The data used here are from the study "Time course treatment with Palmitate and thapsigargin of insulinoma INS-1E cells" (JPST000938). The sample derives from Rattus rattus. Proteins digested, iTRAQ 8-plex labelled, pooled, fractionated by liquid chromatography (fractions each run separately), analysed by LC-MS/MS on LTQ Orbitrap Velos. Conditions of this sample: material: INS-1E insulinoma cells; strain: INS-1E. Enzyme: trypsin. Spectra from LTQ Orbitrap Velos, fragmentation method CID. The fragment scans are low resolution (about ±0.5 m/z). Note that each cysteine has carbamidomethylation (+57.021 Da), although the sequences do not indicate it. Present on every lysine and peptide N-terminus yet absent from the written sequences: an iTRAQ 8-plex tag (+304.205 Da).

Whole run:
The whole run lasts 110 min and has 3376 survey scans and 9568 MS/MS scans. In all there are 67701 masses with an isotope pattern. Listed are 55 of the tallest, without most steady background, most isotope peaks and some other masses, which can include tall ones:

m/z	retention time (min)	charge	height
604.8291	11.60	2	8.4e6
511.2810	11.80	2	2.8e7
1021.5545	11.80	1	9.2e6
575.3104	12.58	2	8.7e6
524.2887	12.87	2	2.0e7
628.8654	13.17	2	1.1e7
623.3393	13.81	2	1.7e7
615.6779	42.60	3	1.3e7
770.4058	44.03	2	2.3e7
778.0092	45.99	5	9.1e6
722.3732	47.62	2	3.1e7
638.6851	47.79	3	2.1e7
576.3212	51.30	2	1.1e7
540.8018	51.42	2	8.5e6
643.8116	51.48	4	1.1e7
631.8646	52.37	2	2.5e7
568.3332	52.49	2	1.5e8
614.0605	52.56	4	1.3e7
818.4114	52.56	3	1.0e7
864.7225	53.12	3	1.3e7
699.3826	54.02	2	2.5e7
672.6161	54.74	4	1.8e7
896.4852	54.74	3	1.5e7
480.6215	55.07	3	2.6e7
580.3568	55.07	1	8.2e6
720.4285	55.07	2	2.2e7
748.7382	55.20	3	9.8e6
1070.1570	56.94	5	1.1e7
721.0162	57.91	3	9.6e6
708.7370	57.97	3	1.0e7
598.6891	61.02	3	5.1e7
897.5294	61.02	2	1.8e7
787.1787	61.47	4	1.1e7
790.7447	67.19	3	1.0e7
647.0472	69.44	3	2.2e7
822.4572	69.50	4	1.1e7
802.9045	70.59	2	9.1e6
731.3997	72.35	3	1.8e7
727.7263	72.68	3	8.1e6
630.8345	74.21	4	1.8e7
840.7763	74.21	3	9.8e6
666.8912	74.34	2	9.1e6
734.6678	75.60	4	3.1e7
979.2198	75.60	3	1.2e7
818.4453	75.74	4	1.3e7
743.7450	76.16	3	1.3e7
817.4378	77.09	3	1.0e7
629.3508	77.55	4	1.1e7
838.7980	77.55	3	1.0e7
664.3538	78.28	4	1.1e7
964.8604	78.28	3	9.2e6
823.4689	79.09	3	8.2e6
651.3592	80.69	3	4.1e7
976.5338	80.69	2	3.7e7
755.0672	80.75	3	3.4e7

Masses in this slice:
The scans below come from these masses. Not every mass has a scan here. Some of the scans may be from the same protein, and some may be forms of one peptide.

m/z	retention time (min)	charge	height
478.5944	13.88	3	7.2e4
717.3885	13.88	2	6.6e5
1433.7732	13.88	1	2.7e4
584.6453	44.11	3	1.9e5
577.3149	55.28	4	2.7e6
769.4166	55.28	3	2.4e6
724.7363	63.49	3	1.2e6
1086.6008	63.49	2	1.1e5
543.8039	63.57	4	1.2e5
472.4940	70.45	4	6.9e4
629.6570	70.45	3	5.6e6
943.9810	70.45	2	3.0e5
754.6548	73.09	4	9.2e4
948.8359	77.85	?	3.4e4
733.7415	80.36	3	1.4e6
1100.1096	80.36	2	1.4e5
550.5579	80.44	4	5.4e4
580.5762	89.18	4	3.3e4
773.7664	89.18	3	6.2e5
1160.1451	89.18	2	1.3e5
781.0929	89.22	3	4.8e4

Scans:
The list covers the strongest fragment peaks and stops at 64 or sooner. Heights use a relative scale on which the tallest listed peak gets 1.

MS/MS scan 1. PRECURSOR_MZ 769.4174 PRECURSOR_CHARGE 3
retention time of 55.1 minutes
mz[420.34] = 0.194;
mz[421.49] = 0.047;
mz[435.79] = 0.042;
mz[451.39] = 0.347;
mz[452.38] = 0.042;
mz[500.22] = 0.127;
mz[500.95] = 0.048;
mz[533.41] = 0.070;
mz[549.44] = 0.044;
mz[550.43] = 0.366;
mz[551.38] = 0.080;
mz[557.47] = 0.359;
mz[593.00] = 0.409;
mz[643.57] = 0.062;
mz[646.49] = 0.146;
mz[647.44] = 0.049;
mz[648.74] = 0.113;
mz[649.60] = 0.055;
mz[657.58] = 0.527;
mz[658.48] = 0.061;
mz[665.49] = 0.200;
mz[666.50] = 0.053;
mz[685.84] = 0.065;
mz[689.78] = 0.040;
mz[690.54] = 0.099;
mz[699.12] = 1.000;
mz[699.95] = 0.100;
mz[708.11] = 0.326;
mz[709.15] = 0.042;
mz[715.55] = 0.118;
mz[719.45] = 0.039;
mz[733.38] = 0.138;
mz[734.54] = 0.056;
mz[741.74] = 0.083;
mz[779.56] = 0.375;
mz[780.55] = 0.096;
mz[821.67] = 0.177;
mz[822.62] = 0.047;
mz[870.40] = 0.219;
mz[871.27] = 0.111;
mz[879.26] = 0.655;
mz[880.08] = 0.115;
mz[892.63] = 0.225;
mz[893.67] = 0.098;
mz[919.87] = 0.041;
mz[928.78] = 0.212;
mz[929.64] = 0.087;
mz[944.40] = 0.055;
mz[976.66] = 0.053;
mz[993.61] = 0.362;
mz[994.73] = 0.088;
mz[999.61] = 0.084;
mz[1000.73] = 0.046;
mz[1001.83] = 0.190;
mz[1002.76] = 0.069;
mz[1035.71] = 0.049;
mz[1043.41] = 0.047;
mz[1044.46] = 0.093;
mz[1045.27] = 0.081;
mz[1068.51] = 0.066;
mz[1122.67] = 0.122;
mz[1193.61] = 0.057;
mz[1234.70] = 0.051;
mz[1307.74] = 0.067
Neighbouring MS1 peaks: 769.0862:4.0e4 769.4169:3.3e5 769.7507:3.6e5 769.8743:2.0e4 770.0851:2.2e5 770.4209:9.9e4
Peak labels:
| m/z | ion |
|---|---|
| 451.39 | y1+ +K |
| 550.43 | y2+ +V |
| 665.49 | y3+ +D |
| 779.56 | y4+ +N |
| 892.63 | y5+ +L |
| 993.61 | y6+ +T |
| 1122.67 | y7+ +E |
| 1193.61 | y8+ +A |
| 1307.74 | y9+ +N |
| 420.34 | b1+ +D |
| 646.49 | b3+ +LL |
| 733.38 | b4+ +S |
| 435.79 | b5++ +H |
| 999.61 | b6+ +E |
| 500.22 | b6++ |
| 557.47 | b7++ +N |
| 593.00 | b8++ +A |
| 657.58 | b9++ +E |
| 708.11 | b10++ +T |
| 821.67 | b12++ +LN |
| 879.26 | b13++ +D |
| 928.78 | b14++ +V |
| 976.66 | y6-NH3+ |
| 715.55 | b4-H2O+ |
| 699.12 | b10-H2O++ |
| 421.49 | b1+ 13C |
| 452.38 | y1+ 13C |
| 551.38 | y2+ 13C |
| 666.50 | y3+ 13C |
| 734.54 | b4+ 13C |
| 780.55 | y4+ 13C |
| 893.67 | y5+ 13C |
| 994.73 | y6+ 13C |
| 1000.73 | b6+ 13C |
Proposed peptides:
#1 DLLSHENAETLNDVK (99%)
From: Calcium uniporter protein (Mcu, A6K3V1, Rattus norvegicus)

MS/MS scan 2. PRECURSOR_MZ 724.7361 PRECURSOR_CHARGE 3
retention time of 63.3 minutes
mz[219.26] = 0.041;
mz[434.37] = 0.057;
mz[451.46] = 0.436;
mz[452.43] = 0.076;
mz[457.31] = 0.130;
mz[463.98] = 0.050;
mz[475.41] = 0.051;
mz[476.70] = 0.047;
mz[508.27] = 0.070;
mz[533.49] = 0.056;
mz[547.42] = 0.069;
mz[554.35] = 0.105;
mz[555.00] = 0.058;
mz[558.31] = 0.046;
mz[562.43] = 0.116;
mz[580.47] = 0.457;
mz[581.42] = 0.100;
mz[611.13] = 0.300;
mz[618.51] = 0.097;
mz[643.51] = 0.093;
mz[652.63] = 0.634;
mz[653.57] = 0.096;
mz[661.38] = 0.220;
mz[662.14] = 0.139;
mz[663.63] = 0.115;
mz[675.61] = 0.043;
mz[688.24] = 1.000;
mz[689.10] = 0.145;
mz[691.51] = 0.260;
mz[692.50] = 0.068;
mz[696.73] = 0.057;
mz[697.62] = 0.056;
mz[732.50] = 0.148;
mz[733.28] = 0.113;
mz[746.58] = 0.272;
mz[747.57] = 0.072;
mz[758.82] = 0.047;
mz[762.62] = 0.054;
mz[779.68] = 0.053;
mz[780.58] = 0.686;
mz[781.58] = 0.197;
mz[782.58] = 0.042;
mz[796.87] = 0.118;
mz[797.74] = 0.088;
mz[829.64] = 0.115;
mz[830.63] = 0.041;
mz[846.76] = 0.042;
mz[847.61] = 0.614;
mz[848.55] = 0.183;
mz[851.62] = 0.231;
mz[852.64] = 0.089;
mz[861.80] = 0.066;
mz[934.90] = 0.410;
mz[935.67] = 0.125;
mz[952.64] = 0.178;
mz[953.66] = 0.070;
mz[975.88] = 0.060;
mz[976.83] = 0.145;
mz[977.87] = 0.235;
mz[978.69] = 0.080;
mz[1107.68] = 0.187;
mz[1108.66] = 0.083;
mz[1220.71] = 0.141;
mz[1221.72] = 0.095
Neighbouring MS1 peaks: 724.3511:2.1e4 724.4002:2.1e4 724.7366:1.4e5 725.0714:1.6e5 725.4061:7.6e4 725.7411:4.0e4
Peak labels:
| m/z | ion |
|---|---|
| 451.46 | y1+ +K |
| 580.47 | y2+ +E |
| 780.58 | y4+ +AE |
| 851.62 | y5+ +A |
| 952.64 | y6+ +T |
| 533.49 | y7++ +I |
| 663.63 | y9++ +PY |
| 434.37 | b1+ +E |
| 547.42 | b2+ +I |
| 618.51 | b3+ +A |
| 675.61 | b4+ +G |
| 746.58 | b5+ +A |
| 847.61 | b6+ +T |
| 1107.68 | b8+ +PY |
| 554.35 | b8++ |
| 1220.71 | b9+ +I |
| 611.13 | b9++ |
| 661.38 | b10++ +T |
| 732.50 | b12++ +AA |
| 562.43 | y2-H2O+ |
| 691.51 | y3-H2O+ |
| 762.62 | y4-H2O+ |
| 829.64 | b6-H2O+ |
| 463.98 | b7-H2O++ |
| 652.63 | b10-H2O++ |
| 688.24 | b11-H2O++ |
| 452.43 | y1+ 13C |
| 581.42 | y2+ 13C |
| 747.57 | b5+ 13C |
| 781.58 | y4+ 13C |
| 830.63 | b6-H2O+ 13C |
| 848.55 | b6+ 13C |
| 852.64 | y5+ 13C |
| 953.66 | y6+ 13C |
| 1108.66 | b8+ 13C |
| 1221.72 | b9+ 13C |
Proposed peptides:
#1 EIAGATPYITAAEEK (99%)
From: MICOS complex subunit Mic60 (Immt, Q3KR86, Rattus norvegicus)

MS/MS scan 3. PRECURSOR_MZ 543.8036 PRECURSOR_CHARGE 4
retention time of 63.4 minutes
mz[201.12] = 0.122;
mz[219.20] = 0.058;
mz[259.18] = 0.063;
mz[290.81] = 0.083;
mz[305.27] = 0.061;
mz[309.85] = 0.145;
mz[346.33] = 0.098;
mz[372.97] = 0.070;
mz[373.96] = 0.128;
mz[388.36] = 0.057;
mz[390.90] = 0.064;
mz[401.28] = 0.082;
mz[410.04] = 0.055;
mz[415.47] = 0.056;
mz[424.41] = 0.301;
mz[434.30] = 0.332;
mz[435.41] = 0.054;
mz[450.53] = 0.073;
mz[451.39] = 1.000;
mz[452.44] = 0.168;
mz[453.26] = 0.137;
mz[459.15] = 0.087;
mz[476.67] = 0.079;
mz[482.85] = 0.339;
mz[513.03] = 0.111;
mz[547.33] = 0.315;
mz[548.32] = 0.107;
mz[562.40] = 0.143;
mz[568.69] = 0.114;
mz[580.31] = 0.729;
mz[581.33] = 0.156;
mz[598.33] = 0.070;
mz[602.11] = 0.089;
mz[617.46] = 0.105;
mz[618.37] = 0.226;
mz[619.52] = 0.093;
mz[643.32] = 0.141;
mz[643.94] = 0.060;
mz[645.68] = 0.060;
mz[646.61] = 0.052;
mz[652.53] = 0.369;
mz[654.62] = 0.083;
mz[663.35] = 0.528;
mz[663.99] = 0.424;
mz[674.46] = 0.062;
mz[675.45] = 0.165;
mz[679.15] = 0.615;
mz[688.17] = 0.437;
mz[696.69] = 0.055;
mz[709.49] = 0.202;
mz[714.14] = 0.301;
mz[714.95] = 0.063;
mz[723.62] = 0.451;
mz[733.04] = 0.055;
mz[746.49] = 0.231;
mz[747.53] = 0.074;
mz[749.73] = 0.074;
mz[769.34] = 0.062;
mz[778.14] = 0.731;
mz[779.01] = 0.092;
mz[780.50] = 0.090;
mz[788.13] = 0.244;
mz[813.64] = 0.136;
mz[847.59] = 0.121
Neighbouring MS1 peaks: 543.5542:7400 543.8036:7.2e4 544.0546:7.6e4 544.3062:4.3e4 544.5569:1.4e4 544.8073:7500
Same neutral mass as scan 2, in a different charge state and at about the same time. Shared peaks include that scan's b3+, b4+, b5+, b6+, y1+, y2+, y4+ and y9++.
Peak labels:
| m/z | ion |
|---|---|
| 451.39 | y1+ +K |
| 580.31 | y2+ +E |
| 290.81 | y2++ |
| 709.49 | y3+ +E |
| 780.50 | y4+ +A |
| 390.90 | y4++ |
| 663.35 | y9++ |
| 714.14 | y10++ +T |
| 749.73 | y11++ +A |
| 778.14 | y12++ +G |
| 813.64 | y13++ +A |
| 434.30 | b1+ +E |
| 547.33 | b2+ +I |
| 618.37 | b3+ +A |
| 675.45 | b4+ +G |
| 746.49 | b5+ +A |
| 373.96 | b5++ |
| 847.59 | b6+ +T |
| 562.40 | y2-H2O+ |
| 602.11 | b9-H2O++ |
| 652.53 | b10-H2O++ |
| 688.17 | b11-H2O++ |
| 723.62 | b12-H2O++ |
| 788.13 | b13-H2O++ |
| 435.41 | b1+ 13C |
| 452.44 | y1+ 13C |
| 548.32 | b2+ 13C |
| 581.33 | y2+ 13C |
| 619.52 | b3+ 13C |
| 747.53 | b5+ 13C |
Proposed peptides:
#1 EIAGATPYITAAEEK (99%)
From: MICOS complex subunit Mic60 (Immt, Q3KR86, Rattus norvegicus)

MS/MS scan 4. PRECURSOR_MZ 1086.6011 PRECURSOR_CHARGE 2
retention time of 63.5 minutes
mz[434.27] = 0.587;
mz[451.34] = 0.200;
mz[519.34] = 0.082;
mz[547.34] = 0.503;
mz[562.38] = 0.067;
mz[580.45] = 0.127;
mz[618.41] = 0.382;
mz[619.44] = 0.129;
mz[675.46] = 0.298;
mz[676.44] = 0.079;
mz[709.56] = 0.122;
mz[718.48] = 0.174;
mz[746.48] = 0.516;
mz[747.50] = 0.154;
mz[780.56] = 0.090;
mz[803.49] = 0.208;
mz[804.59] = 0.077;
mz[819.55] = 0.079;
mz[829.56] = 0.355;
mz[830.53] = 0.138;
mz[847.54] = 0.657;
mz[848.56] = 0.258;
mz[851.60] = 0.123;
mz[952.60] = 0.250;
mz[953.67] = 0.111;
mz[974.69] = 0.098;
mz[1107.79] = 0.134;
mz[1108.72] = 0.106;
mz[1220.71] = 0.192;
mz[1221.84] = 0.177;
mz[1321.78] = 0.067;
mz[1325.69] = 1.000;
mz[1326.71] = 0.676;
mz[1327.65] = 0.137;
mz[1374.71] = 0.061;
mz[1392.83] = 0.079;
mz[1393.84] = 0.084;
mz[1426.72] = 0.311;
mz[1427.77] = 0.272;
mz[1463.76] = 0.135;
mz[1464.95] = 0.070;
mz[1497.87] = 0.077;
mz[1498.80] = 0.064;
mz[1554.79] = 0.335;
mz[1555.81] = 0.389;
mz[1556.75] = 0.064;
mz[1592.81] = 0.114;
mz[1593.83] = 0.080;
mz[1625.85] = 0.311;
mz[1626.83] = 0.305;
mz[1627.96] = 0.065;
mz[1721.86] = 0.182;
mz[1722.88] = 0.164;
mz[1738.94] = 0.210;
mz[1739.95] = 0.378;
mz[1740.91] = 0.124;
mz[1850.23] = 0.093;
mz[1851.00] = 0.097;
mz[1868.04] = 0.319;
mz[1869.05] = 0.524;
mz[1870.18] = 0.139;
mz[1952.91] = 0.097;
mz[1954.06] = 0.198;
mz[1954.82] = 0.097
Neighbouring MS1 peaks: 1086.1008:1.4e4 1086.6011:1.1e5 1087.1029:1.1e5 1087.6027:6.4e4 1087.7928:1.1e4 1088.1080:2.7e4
Same neutral mass as scan 2, in a different charge state and at about the same time. The peaks in common include scan 2's b5+, b6+, b9+, y1+, y2+, y4+, y5+ and y6+.
Peak labels:
| m/z | ion |
|---|---|
| 451.34 | y1+ +K |
| 580.45 | y2+ +E |
| 709.56 | y3+ +E |
| 780.56 | y4+ +A |
| 851.60 | y5+ +A |
| 952.60 | y6+ +T |
| 1325.69 | y9+ +PYI |
| 1426.72 | y10+ +T |
| 1497.87 | y11+ +A |
| 1554.79 | y12+ +G |
| 1625.85 | y13+ +A |
| 1738.94 | y14+ +I |
| 434.27 | b1+ +E |
| 547.34 | b2+ +I |
| 618.41 | b3+ +A |
| 675.46 | b4+ +G |
| 746.48 | b5+ +A |
| 847.54 | b6+ +T |
| 1220.71 | b9+ +PYI |
| 1321.78 | b10+ +T |
| 1392.83 | b11+ +A |
| 1463.76 | b12+ +A |
| 1592.81 | b13+ +E |
| 1721.86 | b14+ +E |
| 562.38 | y2-H2O+ |
| 829.56 | b6-H2O+ |
| 1374.71 | b11-H2O+ |
| 519.34 | a2+ |
| 718.48 | a5+ |
| 819.55 | a6+ |
| 619.44 | b3+ 13C |
| 676.44 | b4+ 13C |
| 747.50 | b5+ 13C |
| 830.53 | b6-H2O+ 13C |
| 848.56 | b6+ 13C |
| 953.67 | y6+ 13C |
| 1221.84 | b9+ 13C |
| 1326.71 | y9+ 13C |
| 1393.84 | b11+ 13C |
| 1427.77 | y10+ 13C |
| 1464.95 | b12+ 13C |
| 1498.80 | y11+ 13C |
| 1555.81 | y12+ 13C |
| 1593.83 | b13+ 13C |
| 1626.83 | y13+ 13C |
| 1722.88 | b14+ 13C |
Proposed peptides:
#1 EIAGATPYITAAEEK (99%)
From: MICOS complex subunit Mic60 (Immt, Q3KR86, Rattus norvegicus)

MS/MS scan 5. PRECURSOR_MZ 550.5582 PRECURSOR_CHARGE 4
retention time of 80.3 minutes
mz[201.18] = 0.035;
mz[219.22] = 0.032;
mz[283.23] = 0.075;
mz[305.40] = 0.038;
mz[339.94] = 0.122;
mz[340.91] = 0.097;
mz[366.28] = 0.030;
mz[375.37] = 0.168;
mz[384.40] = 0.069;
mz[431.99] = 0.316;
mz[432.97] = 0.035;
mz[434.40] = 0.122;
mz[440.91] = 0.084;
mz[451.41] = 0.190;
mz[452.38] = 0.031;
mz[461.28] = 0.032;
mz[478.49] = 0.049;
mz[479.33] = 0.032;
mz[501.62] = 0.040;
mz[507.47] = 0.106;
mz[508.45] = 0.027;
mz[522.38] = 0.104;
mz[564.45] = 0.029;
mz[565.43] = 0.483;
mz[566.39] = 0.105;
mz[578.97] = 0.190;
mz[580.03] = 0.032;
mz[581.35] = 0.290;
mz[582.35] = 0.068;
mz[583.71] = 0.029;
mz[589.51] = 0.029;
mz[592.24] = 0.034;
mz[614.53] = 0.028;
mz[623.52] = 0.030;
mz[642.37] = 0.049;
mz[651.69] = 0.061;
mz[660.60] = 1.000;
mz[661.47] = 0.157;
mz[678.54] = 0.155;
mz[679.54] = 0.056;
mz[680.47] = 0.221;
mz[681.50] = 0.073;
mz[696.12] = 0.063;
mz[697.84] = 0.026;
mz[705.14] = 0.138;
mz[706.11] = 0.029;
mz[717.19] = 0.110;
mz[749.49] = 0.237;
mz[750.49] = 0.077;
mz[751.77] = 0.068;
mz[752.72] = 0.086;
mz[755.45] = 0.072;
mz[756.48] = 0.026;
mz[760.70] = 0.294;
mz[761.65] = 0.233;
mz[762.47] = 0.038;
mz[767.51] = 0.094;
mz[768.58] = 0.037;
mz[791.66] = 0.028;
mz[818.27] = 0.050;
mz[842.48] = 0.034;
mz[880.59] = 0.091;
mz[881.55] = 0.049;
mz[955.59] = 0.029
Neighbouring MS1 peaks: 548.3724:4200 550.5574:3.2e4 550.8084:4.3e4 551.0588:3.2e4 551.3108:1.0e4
Peak labels:
| m/z | ion |
|---|---|
| 451.41 | y1+ +K |
| 565.43 | y2+ +N |
| 283.23 | y2++ |
| 678.54 | y3+ +L |
| 339.94 | y3++ |
| 791.66 | y4+ +I |
| 578.97 | y7++ +SDY |
| 660.60 | y8++ +Y |
| 717.19 | y9++ +L |
| 760.70 | y10++ +S |
| 581.35 | b2+ +EF |
| 680.47 | b3+ +V |
| 767.51 | b4+ +S |
| 880.59 | b5+ +L |
| 440.91 | b5++ |
| 522.38 | b6++ +Y |
| 623.52 | b8++ +SD |
| 705.14 | b9++ +Y |
| 749.49 | b4-H2O+ |
| 434.40 | b1+ or y1-NH3+ |
| 452.38 | y1+ 13C |
| 566.39 | y2+ 13C |
| 582.35 | b2+ 13C |
| 679.54 | y3+ 13C |
| 681.50 | b3+ 13C |
| 750.49 | b4-H2O+ 13C |
| 768.58 | b4+ 13C |
| 881.55 | b5+ 13C |
Proposed peptides:
#1 EFVSLYSDYILNK (99%)
From: Ubiquitin-protein ligase E3A (Ube3a, A0ABK0L068, Rattus norvegicus)

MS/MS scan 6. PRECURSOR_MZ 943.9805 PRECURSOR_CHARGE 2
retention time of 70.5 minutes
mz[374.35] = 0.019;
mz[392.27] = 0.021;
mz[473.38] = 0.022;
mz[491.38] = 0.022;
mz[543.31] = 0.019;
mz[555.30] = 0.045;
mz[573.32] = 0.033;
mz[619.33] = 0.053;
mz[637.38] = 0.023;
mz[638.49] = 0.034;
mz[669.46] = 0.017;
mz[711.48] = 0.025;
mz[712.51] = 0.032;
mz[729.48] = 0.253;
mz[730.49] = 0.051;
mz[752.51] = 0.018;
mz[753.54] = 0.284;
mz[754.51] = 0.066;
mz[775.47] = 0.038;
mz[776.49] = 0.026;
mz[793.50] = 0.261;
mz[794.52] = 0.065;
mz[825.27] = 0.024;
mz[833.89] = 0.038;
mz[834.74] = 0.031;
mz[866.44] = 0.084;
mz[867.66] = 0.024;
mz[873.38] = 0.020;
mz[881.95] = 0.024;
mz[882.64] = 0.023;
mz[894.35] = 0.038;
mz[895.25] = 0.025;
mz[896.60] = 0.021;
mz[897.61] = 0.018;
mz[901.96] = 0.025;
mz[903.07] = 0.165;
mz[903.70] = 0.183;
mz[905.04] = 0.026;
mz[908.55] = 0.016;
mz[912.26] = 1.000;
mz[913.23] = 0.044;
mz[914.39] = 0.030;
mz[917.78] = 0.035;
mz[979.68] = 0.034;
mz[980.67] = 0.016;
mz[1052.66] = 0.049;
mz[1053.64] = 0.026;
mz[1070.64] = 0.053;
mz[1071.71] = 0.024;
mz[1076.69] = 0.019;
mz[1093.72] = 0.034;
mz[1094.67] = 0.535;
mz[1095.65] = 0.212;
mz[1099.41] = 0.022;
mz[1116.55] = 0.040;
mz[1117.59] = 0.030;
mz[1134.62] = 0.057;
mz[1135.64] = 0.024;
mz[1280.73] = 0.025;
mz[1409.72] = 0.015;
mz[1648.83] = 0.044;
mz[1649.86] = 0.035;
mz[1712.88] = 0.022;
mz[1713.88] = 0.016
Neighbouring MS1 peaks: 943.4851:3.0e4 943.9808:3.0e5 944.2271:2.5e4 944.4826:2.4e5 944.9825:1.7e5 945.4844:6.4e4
Peak labels:
| m/z | ion |
|---|---|
| 793.50 | y6+ |
| 1134.62 | y9+ +ILD |
| 392.27 | b1+ +S |
| 491.38 | b2+ +V |
| 638.49 | b3+ +F |
| 753.54 | b4+ +D |
| 866.44 | b5+ +I |
| 979.68 | b6+ +L |
| 1094.67 | b7+ +D |
| 1280.73 | b9+ +GE |
| 1409.72 | b10+ +E |
| 1712.88 | b12+ +M[+15.9949]R |
| 775.47 | y6-H2O+ |
| 1116.55 | y9-H2O+ |
| 473.38 | b2-H2O+ |
| 1076.69 | b7-H2O+ |
| 754.51 | b4+ 13C |
| 794.52 | y6+ 13C |
| 980.67 | b6+ 13C |
| 1095.65 | b7+ 13C |
| 1135.64 | y9+ 13C |
| 1713.88 | b12+ 13C |
Proposed peptides:
#1 SVFDILDGEEM[+15.9949]RR (99%)
From: Cap-specific mRNA (nucleoside-2'-O-)-methyltransferase 1 (Cmtr1, Q5U2Z5, Rattus norvegicus)

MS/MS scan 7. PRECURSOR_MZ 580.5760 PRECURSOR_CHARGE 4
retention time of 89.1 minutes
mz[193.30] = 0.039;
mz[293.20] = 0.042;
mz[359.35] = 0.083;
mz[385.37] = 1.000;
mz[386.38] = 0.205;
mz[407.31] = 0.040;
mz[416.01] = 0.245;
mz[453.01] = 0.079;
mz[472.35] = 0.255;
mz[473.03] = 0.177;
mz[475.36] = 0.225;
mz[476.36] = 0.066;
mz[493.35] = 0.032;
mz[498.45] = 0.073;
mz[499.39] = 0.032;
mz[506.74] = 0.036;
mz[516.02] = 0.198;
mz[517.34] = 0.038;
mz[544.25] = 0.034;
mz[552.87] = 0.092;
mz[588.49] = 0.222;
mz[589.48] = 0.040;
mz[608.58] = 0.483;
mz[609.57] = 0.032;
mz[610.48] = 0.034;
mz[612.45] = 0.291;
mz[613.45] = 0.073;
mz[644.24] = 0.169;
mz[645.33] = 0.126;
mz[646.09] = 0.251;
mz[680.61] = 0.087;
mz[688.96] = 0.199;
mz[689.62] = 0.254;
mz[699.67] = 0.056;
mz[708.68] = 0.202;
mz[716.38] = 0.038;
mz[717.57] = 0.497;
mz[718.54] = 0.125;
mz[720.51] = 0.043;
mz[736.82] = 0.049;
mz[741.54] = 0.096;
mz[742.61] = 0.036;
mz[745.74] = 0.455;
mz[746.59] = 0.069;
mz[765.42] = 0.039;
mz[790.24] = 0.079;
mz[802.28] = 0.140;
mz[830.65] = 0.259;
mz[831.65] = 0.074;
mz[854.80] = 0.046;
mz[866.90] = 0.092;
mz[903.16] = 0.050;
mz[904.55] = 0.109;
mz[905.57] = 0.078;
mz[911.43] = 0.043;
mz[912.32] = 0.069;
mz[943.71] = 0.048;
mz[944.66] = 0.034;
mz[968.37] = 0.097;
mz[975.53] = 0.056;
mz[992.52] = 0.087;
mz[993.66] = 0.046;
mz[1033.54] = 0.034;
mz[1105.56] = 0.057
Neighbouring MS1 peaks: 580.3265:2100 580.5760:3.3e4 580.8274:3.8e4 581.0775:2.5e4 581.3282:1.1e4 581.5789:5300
Peak labels:
| m/z | ion |
|---|---|
| 385.37 | y3+ +PIR |
| 193.30 | y3++ |
| 498.45 | y4+ +I |
| 612.45 | y5+ +N |
| 741.54 | y6+ +E |
| 904.55 | y7+ +Y |
| 453.01 | y7++ |
| 1033.54 | y8+ +E |
| 517.34 | y8++ |
| 552.87 | y9++ +A |
| 688.96 | y12++ +SNA |
| 745.74 | y13++ +I |
| 802.28 | y14++ +I |
| 866.90 | y15++ +E |
| 475.36 | b2+ +GL |
| 717.57 | b4+ +IE |
| 359.35 | b4++ |
| 830.65 | b5+ +I |
| 416.01 | b5++ |
| 943.71 | b6+ +I |
| 472.35 | b6++ |
| 516.02 | b7++ +S |
| 608.58 | b9++ +NA |
| 644.24 | b10++ +A |
| 708.68 | b11++ +E |
| 790.24 | b12++ +Y |
| 968.37 | b15++ +ENI |
| 588.49 | b3+ or y10++ |
| 386.38 | y3+ 13C |
| 476.36 | b2+ 13C |
| 499.39 | y4+ 13C |
| 613.45 | y5+ 13C |
| 718.54 | b4+ 13C |
| 742.61 | y6+ 13C |
| 831.65 | b5+ 13C |
| 905.57 | y7+ 13C |
| 944.66 | b6+ 13C |
Proposed peptides:
#1 GLIEIISNAAEYENIPIR (99%)
From: U5 small nuclear ribonucleoprotein 200 kDa helicase (Snrnp200, F1LNJ2, Rattus norvegicus)

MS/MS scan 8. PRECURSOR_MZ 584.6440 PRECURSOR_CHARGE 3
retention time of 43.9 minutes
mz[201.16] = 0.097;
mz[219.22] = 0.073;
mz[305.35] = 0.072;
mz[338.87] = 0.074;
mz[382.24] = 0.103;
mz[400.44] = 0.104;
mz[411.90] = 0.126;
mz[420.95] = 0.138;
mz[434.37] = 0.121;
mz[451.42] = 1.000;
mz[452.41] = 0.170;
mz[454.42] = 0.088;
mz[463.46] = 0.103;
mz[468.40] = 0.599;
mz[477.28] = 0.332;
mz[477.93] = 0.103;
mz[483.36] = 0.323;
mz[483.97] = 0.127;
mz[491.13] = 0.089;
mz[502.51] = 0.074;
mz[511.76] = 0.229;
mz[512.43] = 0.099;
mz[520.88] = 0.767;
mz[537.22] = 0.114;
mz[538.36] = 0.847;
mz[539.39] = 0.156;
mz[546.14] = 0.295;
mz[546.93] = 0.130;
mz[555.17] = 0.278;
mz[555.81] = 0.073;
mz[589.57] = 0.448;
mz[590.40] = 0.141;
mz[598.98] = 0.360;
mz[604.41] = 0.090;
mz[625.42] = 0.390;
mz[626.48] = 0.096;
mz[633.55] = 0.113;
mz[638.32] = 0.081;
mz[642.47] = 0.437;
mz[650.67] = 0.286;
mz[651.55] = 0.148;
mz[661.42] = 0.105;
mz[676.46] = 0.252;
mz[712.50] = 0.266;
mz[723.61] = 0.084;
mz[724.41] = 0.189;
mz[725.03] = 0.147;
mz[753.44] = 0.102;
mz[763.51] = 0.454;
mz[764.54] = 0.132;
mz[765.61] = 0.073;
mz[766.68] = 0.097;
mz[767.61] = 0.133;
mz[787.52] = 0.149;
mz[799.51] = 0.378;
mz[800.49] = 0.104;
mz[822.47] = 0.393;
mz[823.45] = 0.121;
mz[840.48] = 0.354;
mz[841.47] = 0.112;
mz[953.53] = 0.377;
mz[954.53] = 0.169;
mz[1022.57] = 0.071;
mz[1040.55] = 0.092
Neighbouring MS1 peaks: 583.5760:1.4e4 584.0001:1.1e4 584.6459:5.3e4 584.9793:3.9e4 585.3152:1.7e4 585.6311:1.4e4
Peak labels:
| m/z | ion |
|---|---|
| 451.42 | y1+ +K |
| 538.36 | y2+ +S |
| 625.42 | y3+ +S |
| 712.50 | y4+ +S |
| 799.51 | y5+ +S |
| 400.44 | y5++ |
| 638.32 | b3+ +EGF |
| 753.44 | b4+ +D |
| 840.48 | b5+ +S |
| 420.95 | b5++ |
| 953.53 | b6+ +I |
| 477.28 | b6++ |
| 1040.55 | b7+ +S |
| 520.88 | b7++ |
| 822.47 | b5-H2O+ |
| 411.90 | b5-H2O++ |
| 468.40 | b6-H2O++ |
| 1022.57 | b7-H2O+ |
| 511.76 | b7-H2O++ |
| 598.98 | b9-H2O++ |
| 642.47 | b10-H2O++ |
| 434.37 | b1+ or y1-NH3+ |
| 452.41 | y1+ 13C |
| 539.39 | y2+ 13C |
| 626.48 | y3+ 13C |
| 800.49 | y5+ 13C |
| 823.45 | b5-H2O+ 13C |
| 841.47 | b5+ 13C |
| 954.53 | b6+ 13C |
Proposed peptides:
#1 EGFDSISSSSK (99%)
From: Conserved oligomeric Golgi complex subunit 1 (Cog1, A0A8I6AFV4, Rattus norvegicus)

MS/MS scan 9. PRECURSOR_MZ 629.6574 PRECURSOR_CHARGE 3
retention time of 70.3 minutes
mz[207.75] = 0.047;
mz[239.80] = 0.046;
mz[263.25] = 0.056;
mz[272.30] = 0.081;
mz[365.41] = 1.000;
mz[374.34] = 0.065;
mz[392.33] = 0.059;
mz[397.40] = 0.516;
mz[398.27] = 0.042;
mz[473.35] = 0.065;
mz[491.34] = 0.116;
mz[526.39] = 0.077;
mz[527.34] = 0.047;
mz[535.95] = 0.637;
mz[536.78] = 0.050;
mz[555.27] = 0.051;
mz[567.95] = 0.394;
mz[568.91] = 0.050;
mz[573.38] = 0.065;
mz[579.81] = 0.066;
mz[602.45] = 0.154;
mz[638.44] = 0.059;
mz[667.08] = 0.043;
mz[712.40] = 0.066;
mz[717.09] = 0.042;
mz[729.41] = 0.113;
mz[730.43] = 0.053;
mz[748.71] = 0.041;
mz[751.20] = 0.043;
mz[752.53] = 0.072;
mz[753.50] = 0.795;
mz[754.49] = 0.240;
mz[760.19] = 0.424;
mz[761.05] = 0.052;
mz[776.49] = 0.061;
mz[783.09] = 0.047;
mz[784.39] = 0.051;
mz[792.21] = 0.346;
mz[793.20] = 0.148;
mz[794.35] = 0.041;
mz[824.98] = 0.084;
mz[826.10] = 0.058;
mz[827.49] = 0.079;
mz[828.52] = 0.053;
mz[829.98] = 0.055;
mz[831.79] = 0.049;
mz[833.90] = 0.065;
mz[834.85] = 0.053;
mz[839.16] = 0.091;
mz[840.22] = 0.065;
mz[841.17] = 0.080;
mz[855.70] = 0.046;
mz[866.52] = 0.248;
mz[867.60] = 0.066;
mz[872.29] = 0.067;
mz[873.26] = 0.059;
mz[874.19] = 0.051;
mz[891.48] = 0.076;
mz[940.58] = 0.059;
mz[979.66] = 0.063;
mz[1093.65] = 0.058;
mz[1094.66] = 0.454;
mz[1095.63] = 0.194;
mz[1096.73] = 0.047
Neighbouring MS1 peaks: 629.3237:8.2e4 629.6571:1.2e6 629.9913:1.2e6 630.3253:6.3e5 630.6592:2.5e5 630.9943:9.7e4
Same neutral mass as scan 6, in a different charge state and at about the same time. Recurring here: that scan's b1+, b2+, b3+, b4+, b5+, b6+ and b7+.
Peak labels:
| m/z | ion |
|---|---|
| 397.40 | y6++ |
| 567.95 | y9++ +ILD |
| 392.33 | b1+ +S |
| 491.34 | b2+ +V |
| 638.44 | b3+ +F |
| 753.50 | b4+ +D |
| 866.52 | b5+ +I |
| 979.66 | b6+ +L |
| 1094.66 | b7+ +D |
| 473.35 | b2-H2O+ |
| 754.49 | b4+ 13C |
| 867.60 | b5+ 13C |
| 1095.63 | b7+ 13C |
Proposed peptides:
#1 SVFDILDGEEM[+15.9949]RR (99%)
From: Cap-specific mRNA (nucleoside-2'-O-)-methyltransferase 1 (Cmtr1, Q5U2Z5, Rattus norvegicus)

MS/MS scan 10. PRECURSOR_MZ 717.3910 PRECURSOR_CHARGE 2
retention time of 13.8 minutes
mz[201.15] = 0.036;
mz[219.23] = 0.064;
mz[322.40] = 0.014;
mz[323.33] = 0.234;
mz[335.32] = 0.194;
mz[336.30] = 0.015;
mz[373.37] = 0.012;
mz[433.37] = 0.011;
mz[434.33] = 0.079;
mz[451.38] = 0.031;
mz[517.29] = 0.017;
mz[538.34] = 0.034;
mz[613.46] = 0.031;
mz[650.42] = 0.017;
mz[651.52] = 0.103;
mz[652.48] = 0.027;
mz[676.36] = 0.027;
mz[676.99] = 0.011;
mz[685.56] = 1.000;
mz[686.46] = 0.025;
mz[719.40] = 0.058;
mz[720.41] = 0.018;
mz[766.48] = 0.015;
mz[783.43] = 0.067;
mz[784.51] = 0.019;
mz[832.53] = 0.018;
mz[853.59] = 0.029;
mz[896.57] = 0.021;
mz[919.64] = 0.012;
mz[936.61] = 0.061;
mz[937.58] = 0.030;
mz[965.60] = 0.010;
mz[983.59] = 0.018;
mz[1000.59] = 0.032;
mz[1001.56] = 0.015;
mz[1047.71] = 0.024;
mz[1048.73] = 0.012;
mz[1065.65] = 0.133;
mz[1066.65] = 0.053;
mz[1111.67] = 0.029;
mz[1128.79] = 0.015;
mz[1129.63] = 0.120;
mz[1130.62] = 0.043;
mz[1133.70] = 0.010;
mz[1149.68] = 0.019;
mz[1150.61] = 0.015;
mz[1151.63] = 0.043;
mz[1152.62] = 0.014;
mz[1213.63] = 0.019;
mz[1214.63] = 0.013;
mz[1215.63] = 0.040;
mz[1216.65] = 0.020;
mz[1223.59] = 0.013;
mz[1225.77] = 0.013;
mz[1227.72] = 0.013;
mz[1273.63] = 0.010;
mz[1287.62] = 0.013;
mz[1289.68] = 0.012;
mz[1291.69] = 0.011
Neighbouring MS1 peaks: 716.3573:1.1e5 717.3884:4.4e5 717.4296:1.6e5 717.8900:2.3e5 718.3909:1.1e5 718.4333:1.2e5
Peak labels:
| m/z | ion |
|---|---|
| 451.38 | y1+ +K |
| 538.34 | y2+ +S |
| 651.52 | y3+ +L |
| 853.59 | y5+ +SD |
| 1000.59 | y6+ +M[+15.9949] |
| 783.43 | b4+ |
| 896.57 | b5+ +L |
| 652.48 | y3+ 13C |
| 784.51 | b4+ 13C |
| 1001.56 | y6+ 13C |
Proposed peptides:
#1 EM[+15.9949]SDLSK (90%)
From: N-alpha-acetyltransferase 35, NatC auxiliary subunit (Naa35, Q6DKG0, Rattus norvegicus)

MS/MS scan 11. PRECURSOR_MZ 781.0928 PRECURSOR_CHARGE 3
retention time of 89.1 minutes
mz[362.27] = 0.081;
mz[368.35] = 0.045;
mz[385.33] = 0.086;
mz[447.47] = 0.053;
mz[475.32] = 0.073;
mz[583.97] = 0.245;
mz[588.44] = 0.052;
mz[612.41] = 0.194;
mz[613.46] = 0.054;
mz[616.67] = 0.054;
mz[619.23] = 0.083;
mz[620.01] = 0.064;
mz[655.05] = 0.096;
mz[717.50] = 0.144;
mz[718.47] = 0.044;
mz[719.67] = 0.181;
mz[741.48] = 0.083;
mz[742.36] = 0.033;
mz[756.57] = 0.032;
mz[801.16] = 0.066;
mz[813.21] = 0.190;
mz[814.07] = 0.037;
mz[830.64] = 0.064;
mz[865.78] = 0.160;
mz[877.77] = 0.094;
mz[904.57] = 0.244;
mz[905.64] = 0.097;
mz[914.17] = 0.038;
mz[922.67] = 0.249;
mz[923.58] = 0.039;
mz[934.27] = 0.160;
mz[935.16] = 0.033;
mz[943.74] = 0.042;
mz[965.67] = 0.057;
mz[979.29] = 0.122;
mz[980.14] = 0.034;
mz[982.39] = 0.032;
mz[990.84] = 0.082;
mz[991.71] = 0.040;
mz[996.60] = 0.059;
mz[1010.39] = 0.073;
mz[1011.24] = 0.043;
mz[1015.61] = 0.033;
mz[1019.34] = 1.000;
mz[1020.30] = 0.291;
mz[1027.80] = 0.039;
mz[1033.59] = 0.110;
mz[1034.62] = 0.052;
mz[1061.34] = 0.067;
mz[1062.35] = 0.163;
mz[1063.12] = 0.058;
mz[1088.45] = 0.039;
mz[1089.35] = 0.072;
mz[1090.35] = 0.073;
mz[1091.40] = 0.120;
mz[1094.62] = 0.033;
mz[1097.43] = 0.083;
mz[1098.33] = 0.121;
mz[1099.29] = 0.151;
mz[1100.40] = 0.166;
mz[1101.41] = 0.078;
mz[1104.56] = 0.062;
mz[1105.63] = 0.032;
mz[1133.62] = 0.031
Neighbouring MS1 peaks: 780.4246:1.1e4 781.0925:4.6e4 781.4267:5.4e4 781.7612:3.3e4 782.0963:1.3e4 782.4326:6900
Peak labels: none
Proposed peptides: unassigned

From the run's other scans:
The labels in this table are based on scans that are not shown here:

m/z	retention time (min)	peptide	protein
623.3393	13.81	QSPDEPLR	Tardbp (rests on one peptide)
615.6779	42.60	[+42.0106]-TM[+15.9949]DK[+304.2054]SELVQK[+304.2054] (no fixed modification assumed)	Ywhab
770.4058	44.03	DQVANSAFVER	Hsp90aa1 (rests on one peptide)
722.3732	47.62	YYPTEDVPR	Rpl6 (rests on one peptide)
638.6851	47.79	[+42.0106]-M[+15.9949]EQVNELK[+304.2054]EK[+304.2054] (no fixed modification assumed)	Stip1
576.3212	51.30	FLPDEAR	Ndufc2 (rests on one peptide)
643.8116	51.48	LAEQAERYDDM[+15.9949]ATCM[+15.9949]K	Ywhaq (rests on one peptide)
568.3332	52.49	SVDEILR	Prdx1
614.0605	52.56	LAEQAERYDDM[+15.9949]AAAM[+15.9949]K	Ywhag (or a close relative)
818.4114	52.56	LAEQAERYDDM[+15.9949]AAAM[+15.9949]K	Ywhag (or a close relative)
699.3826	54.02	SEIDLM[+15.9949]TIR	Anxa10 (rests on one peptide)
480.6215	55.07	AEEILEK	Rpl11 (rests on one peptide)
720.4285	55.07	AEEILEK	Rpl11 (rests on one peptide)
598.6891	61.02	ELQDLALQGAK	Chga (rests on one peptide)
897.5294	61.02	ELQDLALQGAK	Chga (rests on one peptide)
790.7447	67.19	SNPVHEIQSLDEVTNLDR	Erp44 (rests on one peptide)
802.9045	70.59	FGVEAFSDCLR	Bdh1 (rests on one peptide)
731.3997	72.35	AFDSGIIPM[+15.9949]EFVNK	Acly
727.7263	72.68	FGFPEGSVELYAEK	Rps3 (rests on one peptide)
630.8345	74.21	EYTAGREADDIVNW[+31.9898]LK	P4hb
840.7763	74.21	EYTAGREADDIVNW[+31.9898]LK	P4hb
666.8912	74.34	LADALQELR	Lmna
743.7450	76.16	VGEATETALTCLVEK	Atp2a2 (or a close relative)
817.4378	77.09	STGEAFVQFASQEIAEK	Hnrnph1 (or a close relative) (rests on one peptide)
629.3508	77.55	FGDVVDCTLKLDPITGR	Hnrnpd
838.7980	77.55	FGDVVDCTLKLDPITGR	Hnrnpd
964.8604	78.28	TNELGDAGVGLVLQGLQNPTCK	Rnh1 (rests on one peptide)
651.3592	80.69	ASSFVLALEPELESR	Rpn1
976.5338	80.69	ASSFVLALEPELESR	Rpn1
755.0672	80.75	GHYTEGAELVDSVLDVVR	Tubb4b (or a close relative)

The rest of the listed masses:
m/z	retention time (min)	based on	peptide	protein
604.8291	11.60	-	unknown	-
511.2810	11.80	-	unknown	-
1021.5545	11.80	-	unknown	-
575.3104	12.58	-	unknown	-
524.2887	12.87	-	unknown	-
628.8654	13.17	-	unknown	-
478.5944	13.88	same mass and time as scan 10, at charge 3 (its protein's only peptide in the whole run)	EM[+15.9949]SDLSK	Naa35 (rests on one peptide)
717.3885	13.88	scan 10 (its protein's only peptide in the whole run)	EM[+15.9949]SDLSK	Naa35 (rests on one peptide)
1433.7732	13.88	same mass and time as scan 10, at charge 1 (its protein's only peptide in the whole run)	EM[+15.9949]SDLSK	Naa35 (rests on one peptide)
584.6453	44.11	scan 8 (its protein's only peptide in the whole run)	EGFDSISSSSK	Cog1 (rests on one peptide)
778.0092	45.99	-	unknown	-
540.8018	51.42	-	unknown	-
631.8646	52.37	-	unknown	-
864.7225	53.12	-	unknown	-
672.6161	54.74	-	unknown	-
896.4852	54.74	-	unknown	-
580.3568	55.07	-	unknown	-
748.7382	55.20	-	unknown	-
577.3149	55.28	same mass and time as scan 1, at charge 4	DLLSHENAETLNDVK	Mcu
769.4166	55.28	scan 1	DLLSHENAETLNDVK	Mcu
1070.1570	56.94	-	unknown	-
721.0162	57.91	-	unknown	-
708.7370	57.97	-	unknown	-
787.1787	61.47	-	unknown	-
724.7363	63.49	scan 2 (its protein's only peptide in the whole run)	EIAGATPYITAAEEK	Immt (rests on one peptide)
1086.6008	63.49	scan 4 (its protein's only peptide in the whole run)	EIAGATPYITAAEEK	Immt (rests on one peptide)
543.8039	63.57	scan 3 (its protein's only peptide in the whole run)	EIAGATPYITAAEEK	Immt (rests on one peptide)
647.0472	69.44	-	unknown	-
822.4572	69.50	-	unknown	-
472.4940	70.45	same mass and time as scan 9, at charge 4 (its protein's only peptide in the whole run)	SVFDILDGEEM[+15.9949]RR	Cmtr1 (rests on one peptide)
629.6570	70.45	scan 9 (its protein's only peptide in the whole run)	SVFDILDGEEM[+15.9949]RR	Cmtr1 (rests on one peptide)
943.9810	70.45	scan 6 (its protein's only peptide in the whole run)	SVFDILDGEEM[+15.9949]RR	Cmtr1 (rests on one peptide)
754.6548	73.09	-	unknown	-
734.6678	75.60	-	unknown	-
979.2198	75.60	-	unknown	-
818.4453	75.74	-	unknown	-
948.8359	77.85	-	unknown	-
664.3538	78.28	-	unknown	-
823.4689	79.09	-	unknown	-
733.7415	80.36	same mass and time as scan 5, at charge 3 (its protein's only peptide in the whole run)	EFVSLYSDYILNK	Ube3a (rests on one peptide)
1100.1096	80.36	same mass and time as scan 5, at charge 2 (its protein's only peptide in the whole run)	EFVSLYSDYILNK	Ube3a (rests on one peptide)
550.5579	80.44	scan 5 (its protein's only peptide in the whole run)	EFVSLYSDYILNK	Ube3a (rests on one peptide)
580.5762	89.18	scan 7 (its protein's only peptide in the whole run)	GLIEIISNAAEYENIPIR	Snrnp200 (rests on one peptide)
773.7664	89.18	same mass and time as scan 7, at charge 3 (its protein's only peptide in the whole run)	GLIEIISNAAEYENIPIR	Snrnp200 (rests on one peptide)
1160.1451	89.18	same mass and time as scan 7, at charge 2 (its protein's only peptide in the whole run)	GLIEIISNAAEYENIPIR	Snrnp200 (rests on one peptide)
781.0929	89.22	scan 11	unknown	-